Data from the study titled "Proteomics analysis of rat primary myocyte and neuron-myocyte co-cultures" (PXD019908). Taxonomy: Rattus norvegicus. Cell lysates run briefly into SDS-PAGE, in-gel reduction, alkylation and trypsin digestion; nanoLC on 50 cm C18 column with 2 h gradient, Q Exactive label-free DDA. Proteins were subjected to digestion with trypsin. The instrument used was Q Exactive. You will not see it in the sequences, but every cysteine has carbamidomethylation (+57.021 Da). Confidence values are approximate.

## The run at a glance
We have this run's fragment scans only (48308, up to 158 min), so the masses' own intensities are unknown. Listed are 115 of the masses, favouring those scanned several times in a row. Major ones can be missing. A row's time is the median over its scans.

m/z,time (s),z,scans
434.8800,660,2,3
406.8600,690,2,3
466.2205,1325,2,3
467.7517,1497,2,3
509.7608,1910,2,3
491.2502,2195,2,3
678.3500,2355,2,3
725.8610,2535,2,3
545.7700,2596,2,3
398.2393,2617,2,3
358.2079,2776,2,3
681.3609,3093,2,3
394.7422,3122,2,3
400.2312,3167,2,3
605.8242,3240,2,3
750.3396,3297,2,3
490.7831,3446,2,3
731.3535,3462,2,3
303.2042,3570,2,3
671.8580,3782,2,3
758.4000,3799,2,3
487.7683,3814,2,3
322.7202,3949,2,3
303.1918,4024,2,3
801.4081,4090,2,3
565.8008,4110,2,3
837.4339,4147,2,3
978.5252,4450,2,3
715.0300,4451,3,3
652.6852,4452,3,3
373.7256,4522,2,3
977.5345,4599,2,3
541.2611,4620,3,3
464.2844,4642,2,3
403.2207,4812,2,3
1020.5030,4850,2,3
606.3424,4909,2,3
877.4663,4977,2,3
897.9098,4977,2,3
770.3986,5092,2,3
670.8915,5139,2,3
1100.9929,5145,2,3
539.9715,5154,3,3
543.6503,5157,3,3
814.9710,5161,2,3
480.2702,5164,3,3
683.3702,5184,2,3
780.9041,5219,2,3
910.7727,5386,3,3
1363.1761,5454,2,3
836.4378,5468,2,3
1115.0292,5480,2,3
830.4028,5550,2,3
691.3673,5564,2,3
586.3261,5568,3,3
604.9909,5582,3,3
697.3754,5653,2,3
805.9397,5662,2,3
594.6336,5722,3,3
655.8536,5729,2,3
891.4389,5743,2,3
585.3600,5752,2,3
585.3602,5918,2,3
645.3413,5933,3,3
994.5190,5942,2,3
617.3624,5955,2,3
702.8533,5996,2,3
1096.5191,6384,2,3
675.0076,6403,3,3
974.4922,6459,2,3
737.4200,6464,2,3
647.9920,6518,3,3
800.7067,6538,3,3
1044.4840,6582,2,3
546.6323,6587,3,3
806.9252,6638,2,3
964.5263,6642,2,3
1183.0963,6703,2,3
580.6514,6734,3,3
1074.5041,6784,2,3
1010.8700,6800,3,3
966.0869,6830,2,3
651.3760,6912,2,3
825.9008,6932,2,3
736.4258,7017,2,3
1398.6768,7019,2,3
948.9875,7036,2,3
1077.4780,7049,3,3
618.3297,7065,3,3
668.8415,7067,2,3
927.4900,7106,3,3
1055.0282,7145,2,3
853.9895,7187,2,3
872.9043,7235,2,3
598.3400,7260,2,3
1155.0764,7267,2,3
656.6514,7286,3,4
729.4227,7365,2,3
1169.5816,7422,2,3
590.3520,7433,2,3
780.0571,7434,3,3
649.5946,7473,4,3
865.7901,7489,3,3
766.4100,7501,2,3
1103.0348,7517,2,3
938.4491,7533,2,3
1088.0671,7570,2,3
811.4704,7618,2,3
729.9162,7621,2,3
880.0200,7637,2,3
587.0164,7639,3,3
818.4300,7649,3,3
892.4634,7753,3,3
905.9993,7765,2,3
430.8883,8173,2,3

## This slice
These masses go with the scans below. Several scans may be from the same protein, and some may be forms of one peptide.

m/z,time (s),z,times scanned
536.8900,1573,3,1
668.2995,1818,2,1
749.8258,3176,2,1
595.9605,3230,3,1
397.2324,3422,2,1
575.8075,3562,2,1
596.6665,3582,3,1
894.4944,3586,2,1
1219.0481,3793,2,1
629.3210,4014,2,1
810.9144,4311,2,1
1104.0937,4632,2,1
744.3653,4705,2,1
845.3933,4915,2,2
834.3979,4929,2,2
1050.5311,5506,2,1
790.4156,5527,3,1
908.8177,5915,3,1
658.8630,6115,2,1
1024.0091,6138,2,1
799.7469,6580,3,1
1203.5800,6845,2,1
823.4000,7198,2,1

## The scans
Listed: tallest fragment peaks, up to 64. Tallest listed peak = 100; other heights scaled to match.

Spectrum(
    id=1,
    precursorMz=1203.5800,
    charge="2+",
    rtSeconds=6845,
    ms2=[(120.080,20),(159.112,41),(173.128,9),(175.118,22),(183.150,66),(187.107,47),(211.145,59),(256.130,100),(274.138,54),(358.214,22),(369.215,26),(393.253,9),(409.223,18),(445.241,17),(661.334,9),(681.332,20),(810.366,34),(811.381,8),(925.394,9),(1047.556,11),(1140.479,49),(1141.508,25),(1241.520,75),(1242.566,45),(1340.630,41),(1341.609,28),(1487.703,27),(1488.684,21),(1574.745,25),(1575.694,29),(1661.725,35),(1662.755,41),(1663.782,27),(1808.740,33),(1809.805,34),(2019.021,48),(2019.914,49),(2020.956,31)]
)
Interpretation: none found

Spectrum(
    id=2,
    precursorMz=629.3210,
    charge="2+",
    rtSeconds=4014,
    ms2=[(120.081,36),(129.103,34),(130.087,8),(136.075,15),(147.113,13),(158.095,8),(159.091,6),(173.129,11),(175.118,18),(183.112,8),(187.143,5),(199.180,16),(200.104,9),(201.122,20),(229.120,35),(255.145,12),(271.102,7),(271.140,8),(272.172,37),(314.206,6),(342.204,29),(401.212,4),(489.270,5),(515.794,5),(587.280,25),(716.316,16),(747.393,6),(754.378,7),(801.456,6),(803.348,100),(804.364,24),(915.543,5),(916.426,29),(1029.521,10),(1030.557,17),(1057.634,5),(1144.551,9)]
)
Interpretation: LDLISEGEEPR
Estimated confidence: high, 99%
Peak labels: 175.118: y1, 272.172: y2, 401.212: y3, 587.280: y5, 716.316: y6, 803.348: y7, 916.426: y8, 1029.521: y9, 1144.551: y10, 229.120: b2, 342.204: b3, 158.095: y1-NH3, 255.145: y2-NH3, 201.122: a2, 314.206: a3

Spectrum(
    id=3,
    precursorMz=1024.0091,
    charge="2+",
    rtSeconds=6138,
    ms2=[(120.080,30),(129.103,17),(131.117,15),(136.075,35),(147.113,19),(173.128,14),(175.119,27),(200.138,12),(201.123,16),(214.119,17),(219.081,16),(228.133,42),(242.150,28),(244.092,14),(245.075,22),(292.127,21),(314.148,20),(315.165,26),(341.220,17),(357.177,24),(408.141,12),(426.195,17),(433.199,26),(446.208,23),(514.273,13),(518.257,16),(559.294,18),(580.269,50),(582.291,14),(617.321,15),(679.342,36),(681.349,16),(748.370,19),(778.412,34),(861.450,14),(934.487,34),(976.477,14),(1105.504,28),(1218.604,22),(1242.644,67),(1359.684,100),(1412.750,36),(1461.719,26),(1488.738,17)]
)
Interpretation: MSLNLEPDNVGVVVFGNDK
Estimated confidence: high, 99%
Peak labels: 147.113: y1, 433.199: y4, 580.269: y5, 679.342: y6, 778.412: y7, 934.487: y9, 1359.684: y13, 1488.738: y14, 219.081: b2, 446.208: b4, 559.294: b5, 129.103: y1-H2O, 314.148: b3-H2O, 315.165: internal-SLN, 341.220: internal-LNL, 357.177: internal-NLE, 582.291: internal-PDNVGV, 120.080: imm. F

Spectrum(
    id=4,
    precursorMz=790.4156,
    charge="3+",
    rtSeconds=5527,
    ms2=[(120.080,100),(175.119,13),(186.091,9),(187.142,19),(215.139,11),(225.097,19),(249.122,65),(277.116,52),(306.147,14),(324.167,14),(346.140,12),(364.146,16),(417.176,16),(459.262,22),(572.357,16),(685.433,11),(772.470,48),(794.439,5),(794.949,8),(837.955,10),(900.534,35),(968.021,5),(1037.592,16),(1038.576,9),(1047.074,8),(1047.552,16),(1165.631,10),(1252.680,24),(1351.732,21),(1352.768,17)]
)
Interpretation: FESAFLSHVVSQHQSLLGNIR
Estimated confidence: high, 99%
Peak labels: 175.119: y1, 459.262: y4, 572.357: y5, 685.433: y6, 772.470: y7, 900.534: y8, 1037.592: y9, 1165.631: y10, 1252.680: y11, 1351.732: y12, 794.439: y14++, 837.955: y15++, 968.021: y17++, 1047.074: y19++, 277.116: b2, 364.146: b3, 346.140: b3-H2O, 417.176: b4-H2O, 249.122: a2, 225.097: internal-SH, 306.147: internal-SAF, 324.167: internal-SHV, 120.080: imm. F

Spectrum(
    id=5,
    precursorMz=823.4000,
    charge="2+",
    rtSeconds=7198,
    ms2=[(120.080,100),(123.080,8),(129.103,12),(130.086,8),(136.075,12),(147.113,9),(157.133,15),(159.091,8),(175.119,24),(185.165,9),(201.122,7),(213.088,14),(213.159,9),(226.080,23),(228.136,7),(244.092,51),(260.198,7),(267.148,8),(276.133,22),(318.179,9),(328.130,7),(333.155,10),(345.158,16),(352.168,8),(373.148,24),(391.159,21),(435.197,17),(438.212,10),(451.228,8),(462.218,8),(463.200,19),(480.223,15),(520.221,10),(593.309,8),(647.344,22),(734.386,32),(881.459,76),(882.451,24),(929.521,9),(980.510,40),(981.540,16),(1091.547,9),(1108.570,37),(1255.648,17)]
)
Interpretation: ENFFQVFSPVFER
Estimated confidence: high, 99%
Peak labels: 175.119: y1, 451.228: y3, 647.344: y5, 734.386: y6, 881.459: y7, 980.510: y8, 1108.570: y9, 1255.648: y10, 244.092: b2, 391.159: b3, 1091.547: y9-NH3, 226.080: b2-H2O, 373.148: b3-H2O, 520.221: b4-H2O, 276.133: internal-FQ, 120.080: imm. F

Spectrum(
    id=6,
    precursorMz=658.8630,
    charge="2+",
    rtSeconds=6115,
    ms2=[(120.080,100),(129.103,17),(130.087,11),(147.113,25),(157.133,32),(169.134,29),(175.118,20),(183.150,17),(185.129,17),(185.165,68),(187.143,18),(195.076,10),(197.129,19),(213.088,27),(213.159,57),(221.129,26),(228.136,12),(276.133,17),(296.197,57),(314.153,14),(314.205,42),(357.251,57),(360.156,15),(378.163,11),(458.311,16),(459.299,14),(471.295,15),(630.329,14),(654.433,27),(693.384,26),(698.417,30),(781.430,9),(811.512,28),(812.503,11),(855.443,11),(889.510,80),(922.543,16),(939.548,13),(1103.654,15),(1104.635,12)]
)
Interpretation: (+42.01)-STFQINLNPLK
Estimated confidence: high, 99%
Peak labels: 147.113: y1, 357.251: y3, 471.295: y4, 698.417: y6, 811.512: y7, 939.548: y8, 378.163: b3, 129.103: y1-H2O, 130.087: y1-NH3, 922.543: y8-NH3, 213.088: b2-H2O, 360.156: b3-H2O, 120.080: imm. F

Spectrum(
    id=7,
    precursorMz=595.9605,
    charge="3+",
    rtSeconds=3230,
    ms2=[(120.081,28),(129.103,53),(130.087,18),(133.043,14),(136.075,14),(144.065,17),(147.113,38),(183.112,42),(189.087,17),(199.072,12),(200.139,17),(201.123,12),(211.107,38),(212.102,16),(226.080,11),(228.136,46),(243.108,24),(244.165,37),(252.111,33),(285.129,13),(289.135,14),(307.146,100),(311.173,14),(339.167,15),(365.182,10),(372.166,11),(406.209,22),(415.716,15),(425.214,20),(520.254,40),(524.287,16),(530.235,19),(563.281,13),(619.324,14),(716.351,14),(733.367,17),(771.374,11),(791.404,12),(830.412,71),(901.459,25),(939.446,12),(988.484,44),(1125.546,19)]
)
Interpretation: LNQASFHSAPNVNVCK
Estimated confidence: high, 99%
Peak labels: 147.113: y1, 307.146: y2, 406.209: y3, 520.254: y4, 619.324: y5, 733.367: y6, 830.412: y7, 415.716: y7++, 901.459: y8, 988.484: y9, 1125.546: y10, 563.281: y10++, 228.136: b2, 129.103: y1-H2O, 130.087: y1-NH3, 289.135: y2-H2O, 716.351: y6-NH3, 771.374: y14-NH3++, 211.107: b2-NH3, 339.167: b3-NH3, 939.446: b9-NH3, 200.139: a2, 212.102: internal-PN, 243.108: internal-NQ, 311.173: internal-PNV, 372.166: internal-SFH, 425.214: internal-PNVN, 524.287: internal-PNVNV, 120.081: imm. F, 133.043: imm. C(cam)

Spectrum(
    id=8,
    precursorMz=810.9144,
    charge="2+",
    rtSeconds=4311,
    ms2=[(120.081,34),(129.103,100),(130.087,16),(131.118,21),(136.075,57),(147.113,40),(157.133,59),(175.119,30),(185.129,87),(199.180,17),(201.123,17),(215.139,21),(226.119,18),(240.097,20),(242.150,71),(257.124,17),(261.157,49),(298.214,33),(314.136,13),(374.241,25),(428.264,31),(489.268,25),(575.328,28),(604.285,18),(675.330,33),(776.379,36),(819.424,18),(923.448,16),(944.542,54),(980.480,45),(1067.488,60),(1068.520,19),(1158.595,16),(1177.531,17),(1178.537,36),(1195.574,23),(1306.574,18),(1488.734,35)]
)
Interpretation: ALLQQSGFTADDINK
Estimated confidence: high, 99%
Peak labels: 147.113: y1, 261.157: y2, 374.241: y3, 489.268: y4, 604.285: y5, 675.330: y6, 776.379: y7, 923.448: y8, 980.480: y9, 1067.488: y10, 1195.574: y11, 185.129: b2, 298.214: b3, 129.103: y1-H2O, 130.087: y1-NH3, 1178.537: y11-NH3, 1306.574: y12-NH3, 157.133: a2, 242.150: internal-LQ, 257.124: internal-QQ, 120.081: imm. F

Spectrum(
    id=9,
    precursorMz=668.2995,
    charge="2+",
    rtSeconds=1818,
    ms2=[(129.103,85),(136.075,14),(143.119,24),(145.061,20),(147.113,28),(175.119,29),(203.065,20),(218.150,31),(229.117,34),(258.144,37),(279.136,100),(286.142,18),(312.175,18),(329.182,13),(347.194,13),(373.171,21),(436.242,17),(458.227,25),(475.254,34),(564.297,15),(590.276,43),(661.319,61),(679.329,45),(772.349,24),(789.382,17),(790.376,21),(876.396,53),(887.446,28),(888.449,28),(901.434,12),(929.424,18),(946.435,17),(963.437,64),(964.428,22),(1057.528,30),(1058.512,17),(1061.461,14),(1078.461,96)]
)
Interpretation: SGIDSSQADQEAK
Estimated confidence: fairly high, 90%
Peak labels: 147.113: y1, 218.150: y2, 347.194: y3, 475.254: y4, 590.276: y5, 661.319: y6, 789.382: y7, 876.396: y8, 963.437: y9, 1078.461: y10, 145.061: b2, 258.144: b3, 373.171: b4, 129.103: y1-H2O, 329.182: y3-H2O, 458.227: y4-NH3, 772.349: y7-NH3, 203.065: internal-DS, 229.117: internal-ID, 286.142: internal-GID

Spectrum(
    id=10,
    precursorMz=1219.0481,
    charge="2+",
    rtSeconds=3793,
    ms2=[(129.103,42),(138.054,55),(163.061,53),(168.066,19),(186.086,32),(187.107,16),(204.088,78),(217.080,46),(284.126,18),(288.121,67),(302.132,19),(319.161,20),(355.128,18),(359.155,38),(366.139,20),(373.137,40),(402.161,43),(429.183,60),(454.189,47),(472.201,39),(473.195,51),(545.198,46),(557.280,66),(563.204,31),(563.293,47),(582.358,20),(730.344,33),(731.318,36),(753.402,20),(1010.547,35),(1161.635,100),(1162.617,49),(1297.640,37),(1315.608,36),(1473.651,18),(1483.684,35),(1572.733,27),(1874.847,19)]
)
Interpretation: VSDCTPAMEKPVSAVTDANASEAS
Estimated confidence: fairly high, 90%
Peak labels: 1874.847: y19, 187.107: b2, 302.132: b3, 563.204: b5, 1315.608: b12, 1473.651: b14, 1572.733: b15, 288.121: y3-H2O, 284.126: b3-H2O, 545.198: b5-H2O, 359.155: internal-ASEA, 402.161: internal-TDAN

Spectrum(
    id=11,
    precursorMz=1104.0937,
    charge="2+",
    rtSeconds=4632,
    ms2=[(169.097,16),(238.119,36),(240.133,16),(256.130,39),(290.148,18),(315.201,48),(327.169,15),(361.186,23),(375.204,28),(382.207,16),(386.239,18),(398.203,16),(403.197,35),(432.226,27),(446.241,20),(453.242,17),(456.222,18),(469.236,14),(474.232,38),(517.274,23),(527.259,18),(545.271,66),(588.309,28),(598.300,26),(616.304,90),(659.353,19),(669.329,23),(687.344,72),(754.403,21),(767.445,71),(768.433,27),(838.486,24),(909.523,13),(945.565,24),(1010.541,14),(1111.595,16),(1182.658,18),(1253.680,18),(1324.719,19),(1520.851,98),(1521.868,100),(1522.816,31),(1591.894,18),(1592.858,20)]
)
Interpretation: PSAFAAAAPVAAATTAAPAAAAAPAK
Estimated confidence: high, 98%
Peak labels: 315.201: y3, 386.239: y4, 767.445: y9, 838.486: y10, 909.523: y11, 1111.595: y13, 1182.658: y14, 1253.680: y15, 1324.719: y16, 1520.851: y18, 1591.894: y19, 256.130: b3, 403.197: b4, 474.232: b5, 545.271: b6, 616.304: b7, 687.344: b8, 238.119: b3-H2O, 456.222: b5-H2O, 527.259: b6-H2O, 598.300: b7-H2O, 669.329: b8-H2O, 375.204: a4, 446.241: a5, 517.274: a6, 588.309: a7, 659.353: a8, 169.097: internal-AP, 240.133: internal-AAP, 290.148: internal-AFA, 361.186: internal-AFAA, 382.207: internal-PAAAA, 453.242: internal-PAAAAA

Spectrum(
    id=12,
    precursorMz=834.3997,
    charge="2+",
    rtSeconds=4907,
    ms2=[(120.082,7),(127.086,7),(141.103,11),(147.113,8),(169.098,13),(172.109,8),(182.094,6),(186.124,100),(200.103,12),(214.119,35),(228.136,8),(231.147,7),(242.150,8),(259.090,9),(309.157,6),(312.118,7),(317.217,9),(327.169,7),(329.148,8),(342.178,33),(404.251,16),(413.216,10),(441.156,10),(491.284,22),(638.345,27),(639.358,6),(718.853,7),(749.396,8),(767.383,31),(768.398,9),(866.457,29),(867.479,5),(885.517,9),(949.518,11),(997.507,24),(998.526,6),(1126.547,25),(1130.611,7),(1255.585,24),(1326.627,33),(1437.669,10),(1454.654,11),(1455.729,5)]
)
Interpretation: NVQAEEMVEFSSGLK
Estimated confidence: high, 99%
Peak labels: 147.113: y1, 317.217: y3, 404.251: y4, 491.284: y5, 638.345: y6, 767.383: y7, 866.457: y8, 997.507: y9, 1126.547: y10, 1255.585: y11, 1326.627: y12, 214.119: b2, 342.178: b3, 413.216: b4, 749.396: y7-H2O, 1437.669: y13-NH3, 718.853: y13-H2O++, 186.124: a2, 172.109: internal-QA-CO, 200.103: internal-QA, 228.136: internal-VQ, 329.148: internal-QAE, 120.082: imm. F

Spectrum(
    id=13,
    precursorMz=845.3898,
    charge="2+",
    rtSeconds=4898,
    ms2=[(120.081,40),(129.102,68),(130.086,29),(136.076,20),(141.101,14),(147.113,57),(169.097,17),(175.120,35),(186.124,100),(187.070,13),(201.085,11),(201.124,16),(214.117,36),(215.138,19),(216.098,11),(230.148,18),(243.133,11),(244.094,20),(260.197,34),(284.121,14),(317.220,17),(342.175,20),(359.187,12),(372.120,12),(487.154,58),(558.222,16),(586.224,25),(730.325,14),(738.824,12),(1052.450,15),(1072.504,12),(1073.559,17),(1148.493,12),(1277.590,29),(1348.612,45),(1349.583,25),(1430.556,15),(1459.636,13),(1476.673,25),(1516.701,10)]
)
Relative to scan 12, this peptide measures about 21.98 Da heavier. Shared peaks include that scan's b2, b3, y1 and y3. Shifted by that mass: that scan's y11 to 1277.590, y12 to 1348.612.
Interpretation: NVQAEEMVEFSSGLK + a sodium ion in place of a proton (+21.982 Da) (site open)
Estimated confidence: fairly high, 90%
Peak labels: 147.113: y1, 260.197: y2, 317.220: y3, 1277.590: y11, 1348.612: y12, 1476.673: y13, 738.824: y13++, 214.117: b2, 342.175: b3, 1052.450: b9, 129.102: y1-H2O, 130.086: y1-NH3, 1459.636: y13-NH3, 730.325: y13-NH3++, 186.124: a2, 120.081: imm. F

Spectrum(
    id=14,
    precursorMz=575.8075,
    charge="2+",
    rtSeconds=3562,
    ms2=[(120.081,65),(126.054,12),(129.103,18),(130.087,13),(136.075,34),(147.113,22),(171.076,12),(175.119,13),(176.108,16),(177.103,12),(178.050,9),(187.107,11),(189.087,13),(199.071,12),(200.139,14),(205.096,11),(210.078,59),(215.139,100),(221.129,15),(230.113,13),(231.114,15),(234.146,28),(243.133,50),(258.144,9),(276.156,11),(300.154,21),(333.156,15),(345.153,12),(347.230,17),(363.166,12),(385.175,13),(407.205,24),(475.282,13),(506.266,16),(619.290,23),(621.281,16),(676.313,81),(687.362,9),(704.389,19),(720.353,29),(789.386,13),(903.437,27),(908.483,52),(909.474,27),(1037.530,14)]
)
Interpretation: LEGFQTQISK
Estimated confidence: high, 99%
Peak labels: 147.113: y1, 234.146: y2, 347.230: y3, 475.282: y4, 704.389: y6, 908.483: y8, 1037.530: y9, 243.133: b2, 300.154: b3, 129.103: y1-H2O, 130.087: y1-NH3, 687.362: y6-NH3, 215.139: a2, 177.103: internal-GF-CO, 205.096: internal-GF, 230.113: internal-QT, 333.156: internal-GFQ, 120.081: imm. F

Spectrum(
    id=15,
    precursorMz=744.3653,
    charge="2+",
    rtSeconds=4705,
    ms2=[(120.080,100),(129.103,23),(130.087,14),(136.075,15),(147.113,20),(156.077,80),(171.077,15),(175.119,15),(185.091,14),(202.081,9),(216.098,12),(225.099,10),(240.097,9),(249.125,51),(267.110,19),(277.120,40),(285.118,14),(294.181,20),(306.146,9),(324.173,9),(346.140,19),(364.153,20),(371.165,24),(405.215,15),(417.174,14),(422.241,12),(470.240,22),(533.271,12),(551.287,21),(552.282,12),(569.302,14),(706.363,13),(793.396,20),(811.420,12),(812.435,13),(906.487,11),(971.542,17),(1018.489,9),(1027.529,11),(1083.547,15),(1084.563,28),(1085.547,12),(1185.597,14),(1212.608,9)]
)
Compared with scan 4, this peptide measures about 881.51 Da lighter. The peaks in common include scan 4's b2 and b3. Shifted by that mass: that scan's y9 to 156.077 (y1 here), y11 to 371.165 (y3 here).
Interpretation: FESAFLSHVVSQH
Estimated confidence: high, 99%
Peak labels: 156.077: y1, 371.165: y3, 470.240: y4, 569.302: y5, 706.363: y6, 793.396: y7, 906.487: y8, 277.120: b2, 364.153: b3, 1018.489: b9, 267.110: y2-NH3, 551.287: y5-H2O, 552.282: y5-NH3, 346.140: b3-H2O, 417.174: b4-H2O, 249.125: a2, 216.098: internal-SQ, 225.099: internal-SH, 306.146: internal-SAF, 120.080: imm. F

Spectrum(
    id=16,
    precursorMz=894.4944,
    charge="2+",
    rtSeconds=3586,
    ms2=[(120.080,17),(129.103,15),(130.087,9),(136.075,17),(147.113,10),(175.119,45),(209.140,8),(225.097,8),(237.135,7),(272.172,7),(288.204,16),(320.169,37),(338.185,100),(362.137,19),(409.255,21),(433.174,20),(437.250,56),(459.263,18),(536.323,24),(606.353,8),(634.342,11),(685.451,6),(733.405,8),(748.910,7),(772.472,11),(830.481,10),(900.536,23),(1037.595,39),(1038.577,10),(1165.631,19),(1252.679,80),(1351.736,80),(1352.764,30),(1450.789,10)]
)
Against scan 4, this peptide measures about 581.25 Da lighter. Shared peaks include that scan's y1, y4, y7, y8, y9, y10, y11 and y12.
Interpretation: LSHVVSQHQSLLGNIR
Estimated confidence: high, 99%
Peak labels: 175.119: y1, 288.204: y2, 459.263: y4, 772.472: y7, 900.536: y8, 1037.595: y9, 1165.631: y10, 1252.679: y11, 1351.736: y12, 1450.789: y13, 338.185: b3, 437.250: b4, 536.323: b5, 320.169: b3-H2O, 733.405: b7-H2O, 409.255: a4, 209.140: internal-HV-CO, 225.097: internal-SH, 237.135: internal-HV

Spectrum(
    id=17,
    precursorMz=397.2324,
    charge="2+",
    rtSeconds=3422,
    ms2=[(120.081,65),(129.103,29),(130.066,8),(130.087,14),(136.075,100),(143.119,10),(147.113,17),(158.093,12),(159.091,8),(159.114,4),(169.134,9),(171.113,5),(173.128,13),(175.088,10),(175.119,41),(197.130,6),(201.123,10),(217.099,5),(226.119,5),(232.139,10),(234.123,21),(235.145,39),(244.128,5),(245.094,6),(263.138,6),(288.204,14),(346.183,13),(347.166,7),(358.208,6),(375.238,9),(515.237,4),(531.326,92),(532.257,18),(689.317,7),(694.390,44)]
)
Interpretation: VYGVSLR
Estimated confidence: high, 99%
Peak labels: 175.119: y1, 288.204: y2, 375.238: y3, 531.326: y5, 694.390: y6, 263.138: b2, 158.093: y1-NH3, 358.208: y3-NH3, 235.145: a2, 173.128: internal-SL-CO, 201.123: internal-SL, 226.119: internal-GVS-H2O, 244.128: internal-GVS, 136.075: imm. Y

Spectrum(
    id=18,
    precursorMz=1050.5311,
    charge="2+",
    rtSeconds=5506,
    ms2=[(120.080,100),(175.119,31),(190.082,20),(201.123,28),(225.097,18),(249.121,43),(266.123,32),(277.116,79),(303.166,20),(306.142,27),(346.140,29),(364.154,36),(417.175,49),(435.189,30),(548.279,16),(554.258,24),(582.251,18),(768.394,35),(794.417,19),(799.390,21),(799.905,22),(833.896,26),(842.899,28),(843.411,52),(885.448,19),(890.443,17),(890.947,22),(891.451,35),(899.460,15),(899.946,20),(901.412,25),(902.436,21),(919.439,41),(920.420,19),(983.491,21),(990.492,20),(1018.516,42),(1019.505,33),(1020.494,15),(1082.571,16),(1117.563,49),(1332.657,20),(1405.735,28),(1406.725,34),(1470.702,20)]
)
Against scan 4, the neutral mass is about 269.18 Da lighter. The peaks in common include that scan's b2 and b3. Moved by the same mass: scan 4's y4 to 190.082 (y2 here), y11 to 983.491 (y9 here), y12 to 1082.571 (y10 here).
Interpretation: FESAFLSHVVSQHQSLLGN
Estimated confidence: high, 99%
Peak labels: 190.082: y2, 303.166: y3, 768.394: y7, 983.491: y9, 1082.571: y10, 1405.735: y13, 277.116: b2, 364.154: b3, 435.189: b4, 582.251: b5, 919.439: b8, 1018.516: b9, 1117.563: b10, 1332.657: b12, 799.390: b14++, 842.899: b15++, 899.460: b16++, 346.140: b3-H2O, 417.175: b4-H2O, 901.412: b8-H2O, 833.896: b15-H2O++, 890.443: b16-H2O++, 890.947: b16-NH3++, 249.121: a2, 554.258: a5, 201.123: internal-LS, 225.097: internal-SH, 266.123: internal-QH, 120.080: imm. F, 891.451: b16-NH3++ isotope

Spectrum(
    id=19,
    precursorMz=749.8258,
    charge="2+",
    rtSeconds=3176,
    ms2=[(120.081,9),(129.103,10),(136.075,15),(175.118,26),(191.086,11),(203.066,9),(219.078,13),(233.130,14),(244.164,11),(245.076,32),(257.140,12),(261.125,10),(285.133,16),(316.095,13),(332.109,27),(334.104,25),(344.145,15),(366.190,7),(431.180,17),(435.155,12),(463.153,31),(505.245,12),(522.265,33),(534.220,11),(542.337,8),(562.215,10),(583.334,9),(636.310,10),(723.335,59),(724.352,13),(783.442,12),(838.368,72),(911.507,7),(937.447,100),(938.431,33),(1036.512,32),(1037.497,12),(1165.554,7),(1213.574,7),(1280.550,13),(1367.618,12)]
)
Interpretation: MSDEVVDSNPYSR
Estimated confidence: high, 99%
Peak labels: 175.118: y1, 522.265: y4, 636.310: y5, 723.335: y6, 838.368: y7, 937.447: y8, 1036.512: y9, 1165.554: y10, 1280.550: y11, 1367.618: y12, 219.078: b2, 334.104: b3, 463.153: b4, 562.215: b5, 505.245: y4-NH3, 316.095: b3-H2O, 191.086: a2, 435.155: a4, 534.220: a5, 203.066: internal-SD, 233.130: internal-PY-CO, 245.076: internal-DE, 261.125: internal-PY, 332.109: internal-SDE, 344.145: internal-DEV, 431.180: internal-SDEV, 136.075: imm. Y

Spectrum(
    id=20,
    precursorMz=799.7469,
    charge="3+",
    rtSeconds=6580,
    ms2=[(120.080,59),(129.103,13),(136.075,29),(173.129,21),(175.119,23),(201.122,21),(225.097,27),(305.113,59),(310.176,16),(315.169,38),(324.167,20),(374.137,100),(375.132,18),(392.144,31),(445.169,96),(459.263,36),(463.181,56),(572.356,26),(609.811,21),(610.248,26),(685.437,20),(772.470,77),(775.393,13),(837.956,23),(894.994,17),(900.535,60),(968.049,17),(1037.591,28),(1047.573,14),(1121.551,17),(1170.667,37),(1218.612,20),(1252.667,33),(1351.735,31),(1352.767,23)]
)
Relative to scan 4, the neutral mass is about 27.99 Da heavier. The peaks in common include that scan's y5, y6, y7, y8, y9, y11, y12 and y15++. Moved by the same mass: that scan's b2 to 305.113, b3 to 392.144.
Interpretation: (+27.99)-FESAFLSHVVSQHQSLLGNIR
Estimated confidence: fairly high, 90%
Peak labels: 175.119: y1, 459.263: y4, 572.356: y5, 685.437: y6, 772.470: y7, 900.535: y8, 1037.591: y9, 1252.667: y11, 1351.735: y12, 837.956: y15++, 968.049: y17++, 305.113: b2, 392.144: b3, 463.181: b4, 610.248: b5, 374.137: b3-H2O, 445.169: b4-H2O, 173.129: internal-LS-CO, 201.122: internal-LS, 225.097: internal-SH, 315.169: internal-VSQ, 324.167: internal-SHV, 120.080: imm. F

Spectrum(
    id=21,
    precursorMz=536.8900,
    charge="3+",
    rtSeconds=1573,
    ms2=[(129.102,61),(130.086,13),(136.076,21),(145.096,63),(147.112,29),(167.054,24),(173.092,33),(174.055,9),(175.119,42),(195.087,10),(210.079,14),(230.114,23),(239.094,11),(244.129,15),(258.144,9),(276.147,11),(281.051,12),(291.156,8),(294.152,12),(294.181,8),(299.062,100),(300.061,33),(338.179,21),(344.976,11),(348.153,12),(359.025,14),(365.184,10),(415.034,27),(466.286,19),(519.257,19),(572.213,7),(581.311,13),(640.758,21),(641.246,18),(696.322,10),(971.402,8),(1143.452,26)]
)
Interpretation: TAGVHGDCDDDKYR
Estimated confidence: fairly high, 90%
Peak labels: 175.119: y1, 338.179: y2, 466.286: y3, 581.311: y4, 291.156: y4++, 696.322: y5, 971.402: y7, 1143.452: y9, 640.758: y10++, 173.092: b2, 230.114: b3, 572.213: b11++, 145.096: a2, 136.076: imm. Y

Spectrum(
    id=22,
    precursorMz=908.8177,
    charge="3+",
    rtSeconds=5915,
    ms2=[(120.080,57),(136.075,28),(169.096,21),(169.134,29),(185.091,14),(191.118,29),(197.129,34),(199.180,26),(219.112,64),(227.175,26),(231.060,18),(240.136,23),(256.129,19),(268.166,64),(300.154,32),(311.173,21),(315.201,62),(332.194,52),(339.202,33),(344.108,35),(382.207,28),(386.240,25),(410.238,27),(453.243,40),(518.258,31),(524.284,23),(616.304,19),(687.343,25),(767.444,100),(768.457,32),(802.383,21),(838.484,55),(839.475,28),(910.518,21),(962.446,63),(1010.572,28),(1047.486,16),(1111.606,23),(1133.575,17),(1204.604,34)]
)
Compared with scan 11, the neutral mass is about 517.26 Da heavier. Shared peaks include scan 11's y3, y4, y9, y10 and y13. Shifted by that mass: that scan's b7 to 1133.575 (b12 here), b8 to 1204.604 (b13 here).
Interpretation: AFLADPSAFAAAAPVAAATTAAPAAAAAPAK
Estimated confidence: fairly high, 90%
Peak labels: 315.201: y3, 386.240: y4, 767.444: y9, 838.484: y10, 1010.572: y12, 1111.606: y13, 219.112: b2, 332.194: b3, 518.258: b5, 1133.575: b12, 1204.604: b13, 191.118: a2, 169.096: internal-AP, 169.134: internal-PV-CO, 185.091: internal-PS, 197.129: internal-PV, 240.136: internal-AAP, 256.129: internal-PSA, 268.166: internal-APV, 300.154: internal-LAD, 311.173: internal-AAAP, 339.202: internal-AAPV, 382.207: internal-PAAAA, 410.238: internal-PVAAA, 453.243: internal-PAAAAA, 120.080: imm. F

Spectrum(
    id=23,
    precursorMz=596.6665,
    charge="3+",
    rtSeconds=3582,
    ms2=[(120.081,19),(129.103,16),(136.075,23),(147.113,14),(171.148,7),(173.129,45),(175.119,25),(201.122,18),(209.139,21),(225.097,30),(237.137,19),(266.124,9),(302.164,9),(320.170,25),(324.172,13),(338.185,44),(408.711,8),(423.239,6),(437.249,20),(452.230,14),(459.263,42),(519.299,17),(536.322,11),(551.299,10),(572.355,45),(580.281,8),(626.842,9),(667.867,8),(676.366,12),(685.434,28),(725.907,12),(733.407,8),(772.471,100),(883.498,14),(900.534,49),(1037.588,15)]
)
Same neutral mass as scan 16, in a different charge state and at about the same time. Recurring here: scan 16's b3, b4, b5, y1, y4, y7, y8 and y9.
Interpretation: LSHVVSQHQSLLGNIR
Estimated confidence: high, 99%
Peak labels: 175.119: y1, 459.263: y4, 572.355: y5, 685.434: y6, 772.471: y7, 900.534: y8, 1037.588: y9, 519.299: y9++, 626.842: y11++, 676.366: y12++, 725.907: y13++, 201.122: b2, 338.185: b3, 437.249: b4, 536.322: b5, 883.498: y8-NH3, 667.867: y12-NH3++, 320.170: b3-H2O, 733.407: b7-H2O, 173.129: a2, 209.139: internal-HV-CO, 225.097: internal-SH, 237.137: internal-HV, 266.124: internal-QH, 423.239: internal-SHVV

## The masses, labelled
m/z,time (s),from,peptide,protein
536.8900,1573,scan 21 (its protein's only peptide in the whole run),TAGVHGDCDDDKYR,Zfpl1 (rests on one peptide)
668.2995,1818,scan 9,SGIDSSQADQEAK,Ube2j1
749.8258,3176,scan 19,MSDEVVDSNPYSR,Uba5
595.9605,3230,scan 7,LNQASFHSAPNVNVCK,Sypl
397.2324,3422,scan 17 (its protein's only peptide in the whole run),VYGVSLR,Sh3bp1 (rests on one peptide)
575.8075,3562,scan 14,LEGFQTQISK,Psme1
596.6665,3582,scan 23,LSHVVSQHQSLLGNIR,Atp5f1a
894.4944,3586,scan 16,LSHVVSQHQSLLGNIR,Atp5f1a
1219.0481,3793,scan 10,VSDCTPAMEKPVSAVTDANASEAS,a variant or close relative of Gorasp2
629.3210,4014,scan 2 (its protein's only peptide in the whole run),LDLISEGEEPR,Slc29a1 (rests on one peptide)
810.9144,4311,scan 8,ALLQQSGFTADDINK,Hspa14
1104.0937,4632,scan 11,PSAFAAAAPVAAATTAAPAAAAAPAK,Rplp0
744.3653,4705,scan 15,FESAFLSHVVSQH,Atp5f1a
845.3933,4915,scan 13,"NVQAEEMVEFSSGLK plus a sodium ion in place of a proton (+21.982 Da), site not determined",Atp5f1a
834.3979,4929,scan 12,NVQAEEMVEFSSGLK,Atp5f1a
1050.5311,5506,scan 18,FESAFLSHVVSQHQSLLGN,Atp5f1a
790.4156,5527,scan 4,FESAFLSHVVSQHQSLLGNIR,Atp5f1a
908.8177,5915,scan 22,AFLADPSAFAAAAPVAAATTAAPAAAAAPAK,Rplp0
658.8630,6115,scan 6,(+42.01)-STFQINLNPLK,Sypl
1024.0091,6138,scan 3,MSLNLEPDNVGVVVFGNDK,Atp5f1a
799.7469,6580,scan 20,(+27.99)-FESAFLSHVVSQHQSLLGNIR,Atp5f1a
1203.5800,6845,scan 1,unknown,-
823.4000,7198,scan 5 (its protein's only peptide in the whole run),ENFFQVFSPVFER,Dnajc2 (rests on one peptide)

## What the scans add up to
- Scans 3, 4, 12, 13, 15, 16, 18, 20 and 23: 6 peptides of ATP synthase F(1) complex subunit alpha, mitochondrial (Atp5f1a, P15999). These scans cover residues 89-103, 105-123 and 507-527 of its 553 residues.
- Scans 6 and 7: 2 peptides of Synaptophysin-like protein, isoform CRA_b (Sypl, A6HB72). These scans cover residues 2-12 and 66-81 of its 214 residues.
- Scans 11 and 22: 2 peptides of Large ribosomal subunit protein uL10 (Rplp0, P19945). These scans cover residues 267-297 of its 317 residues.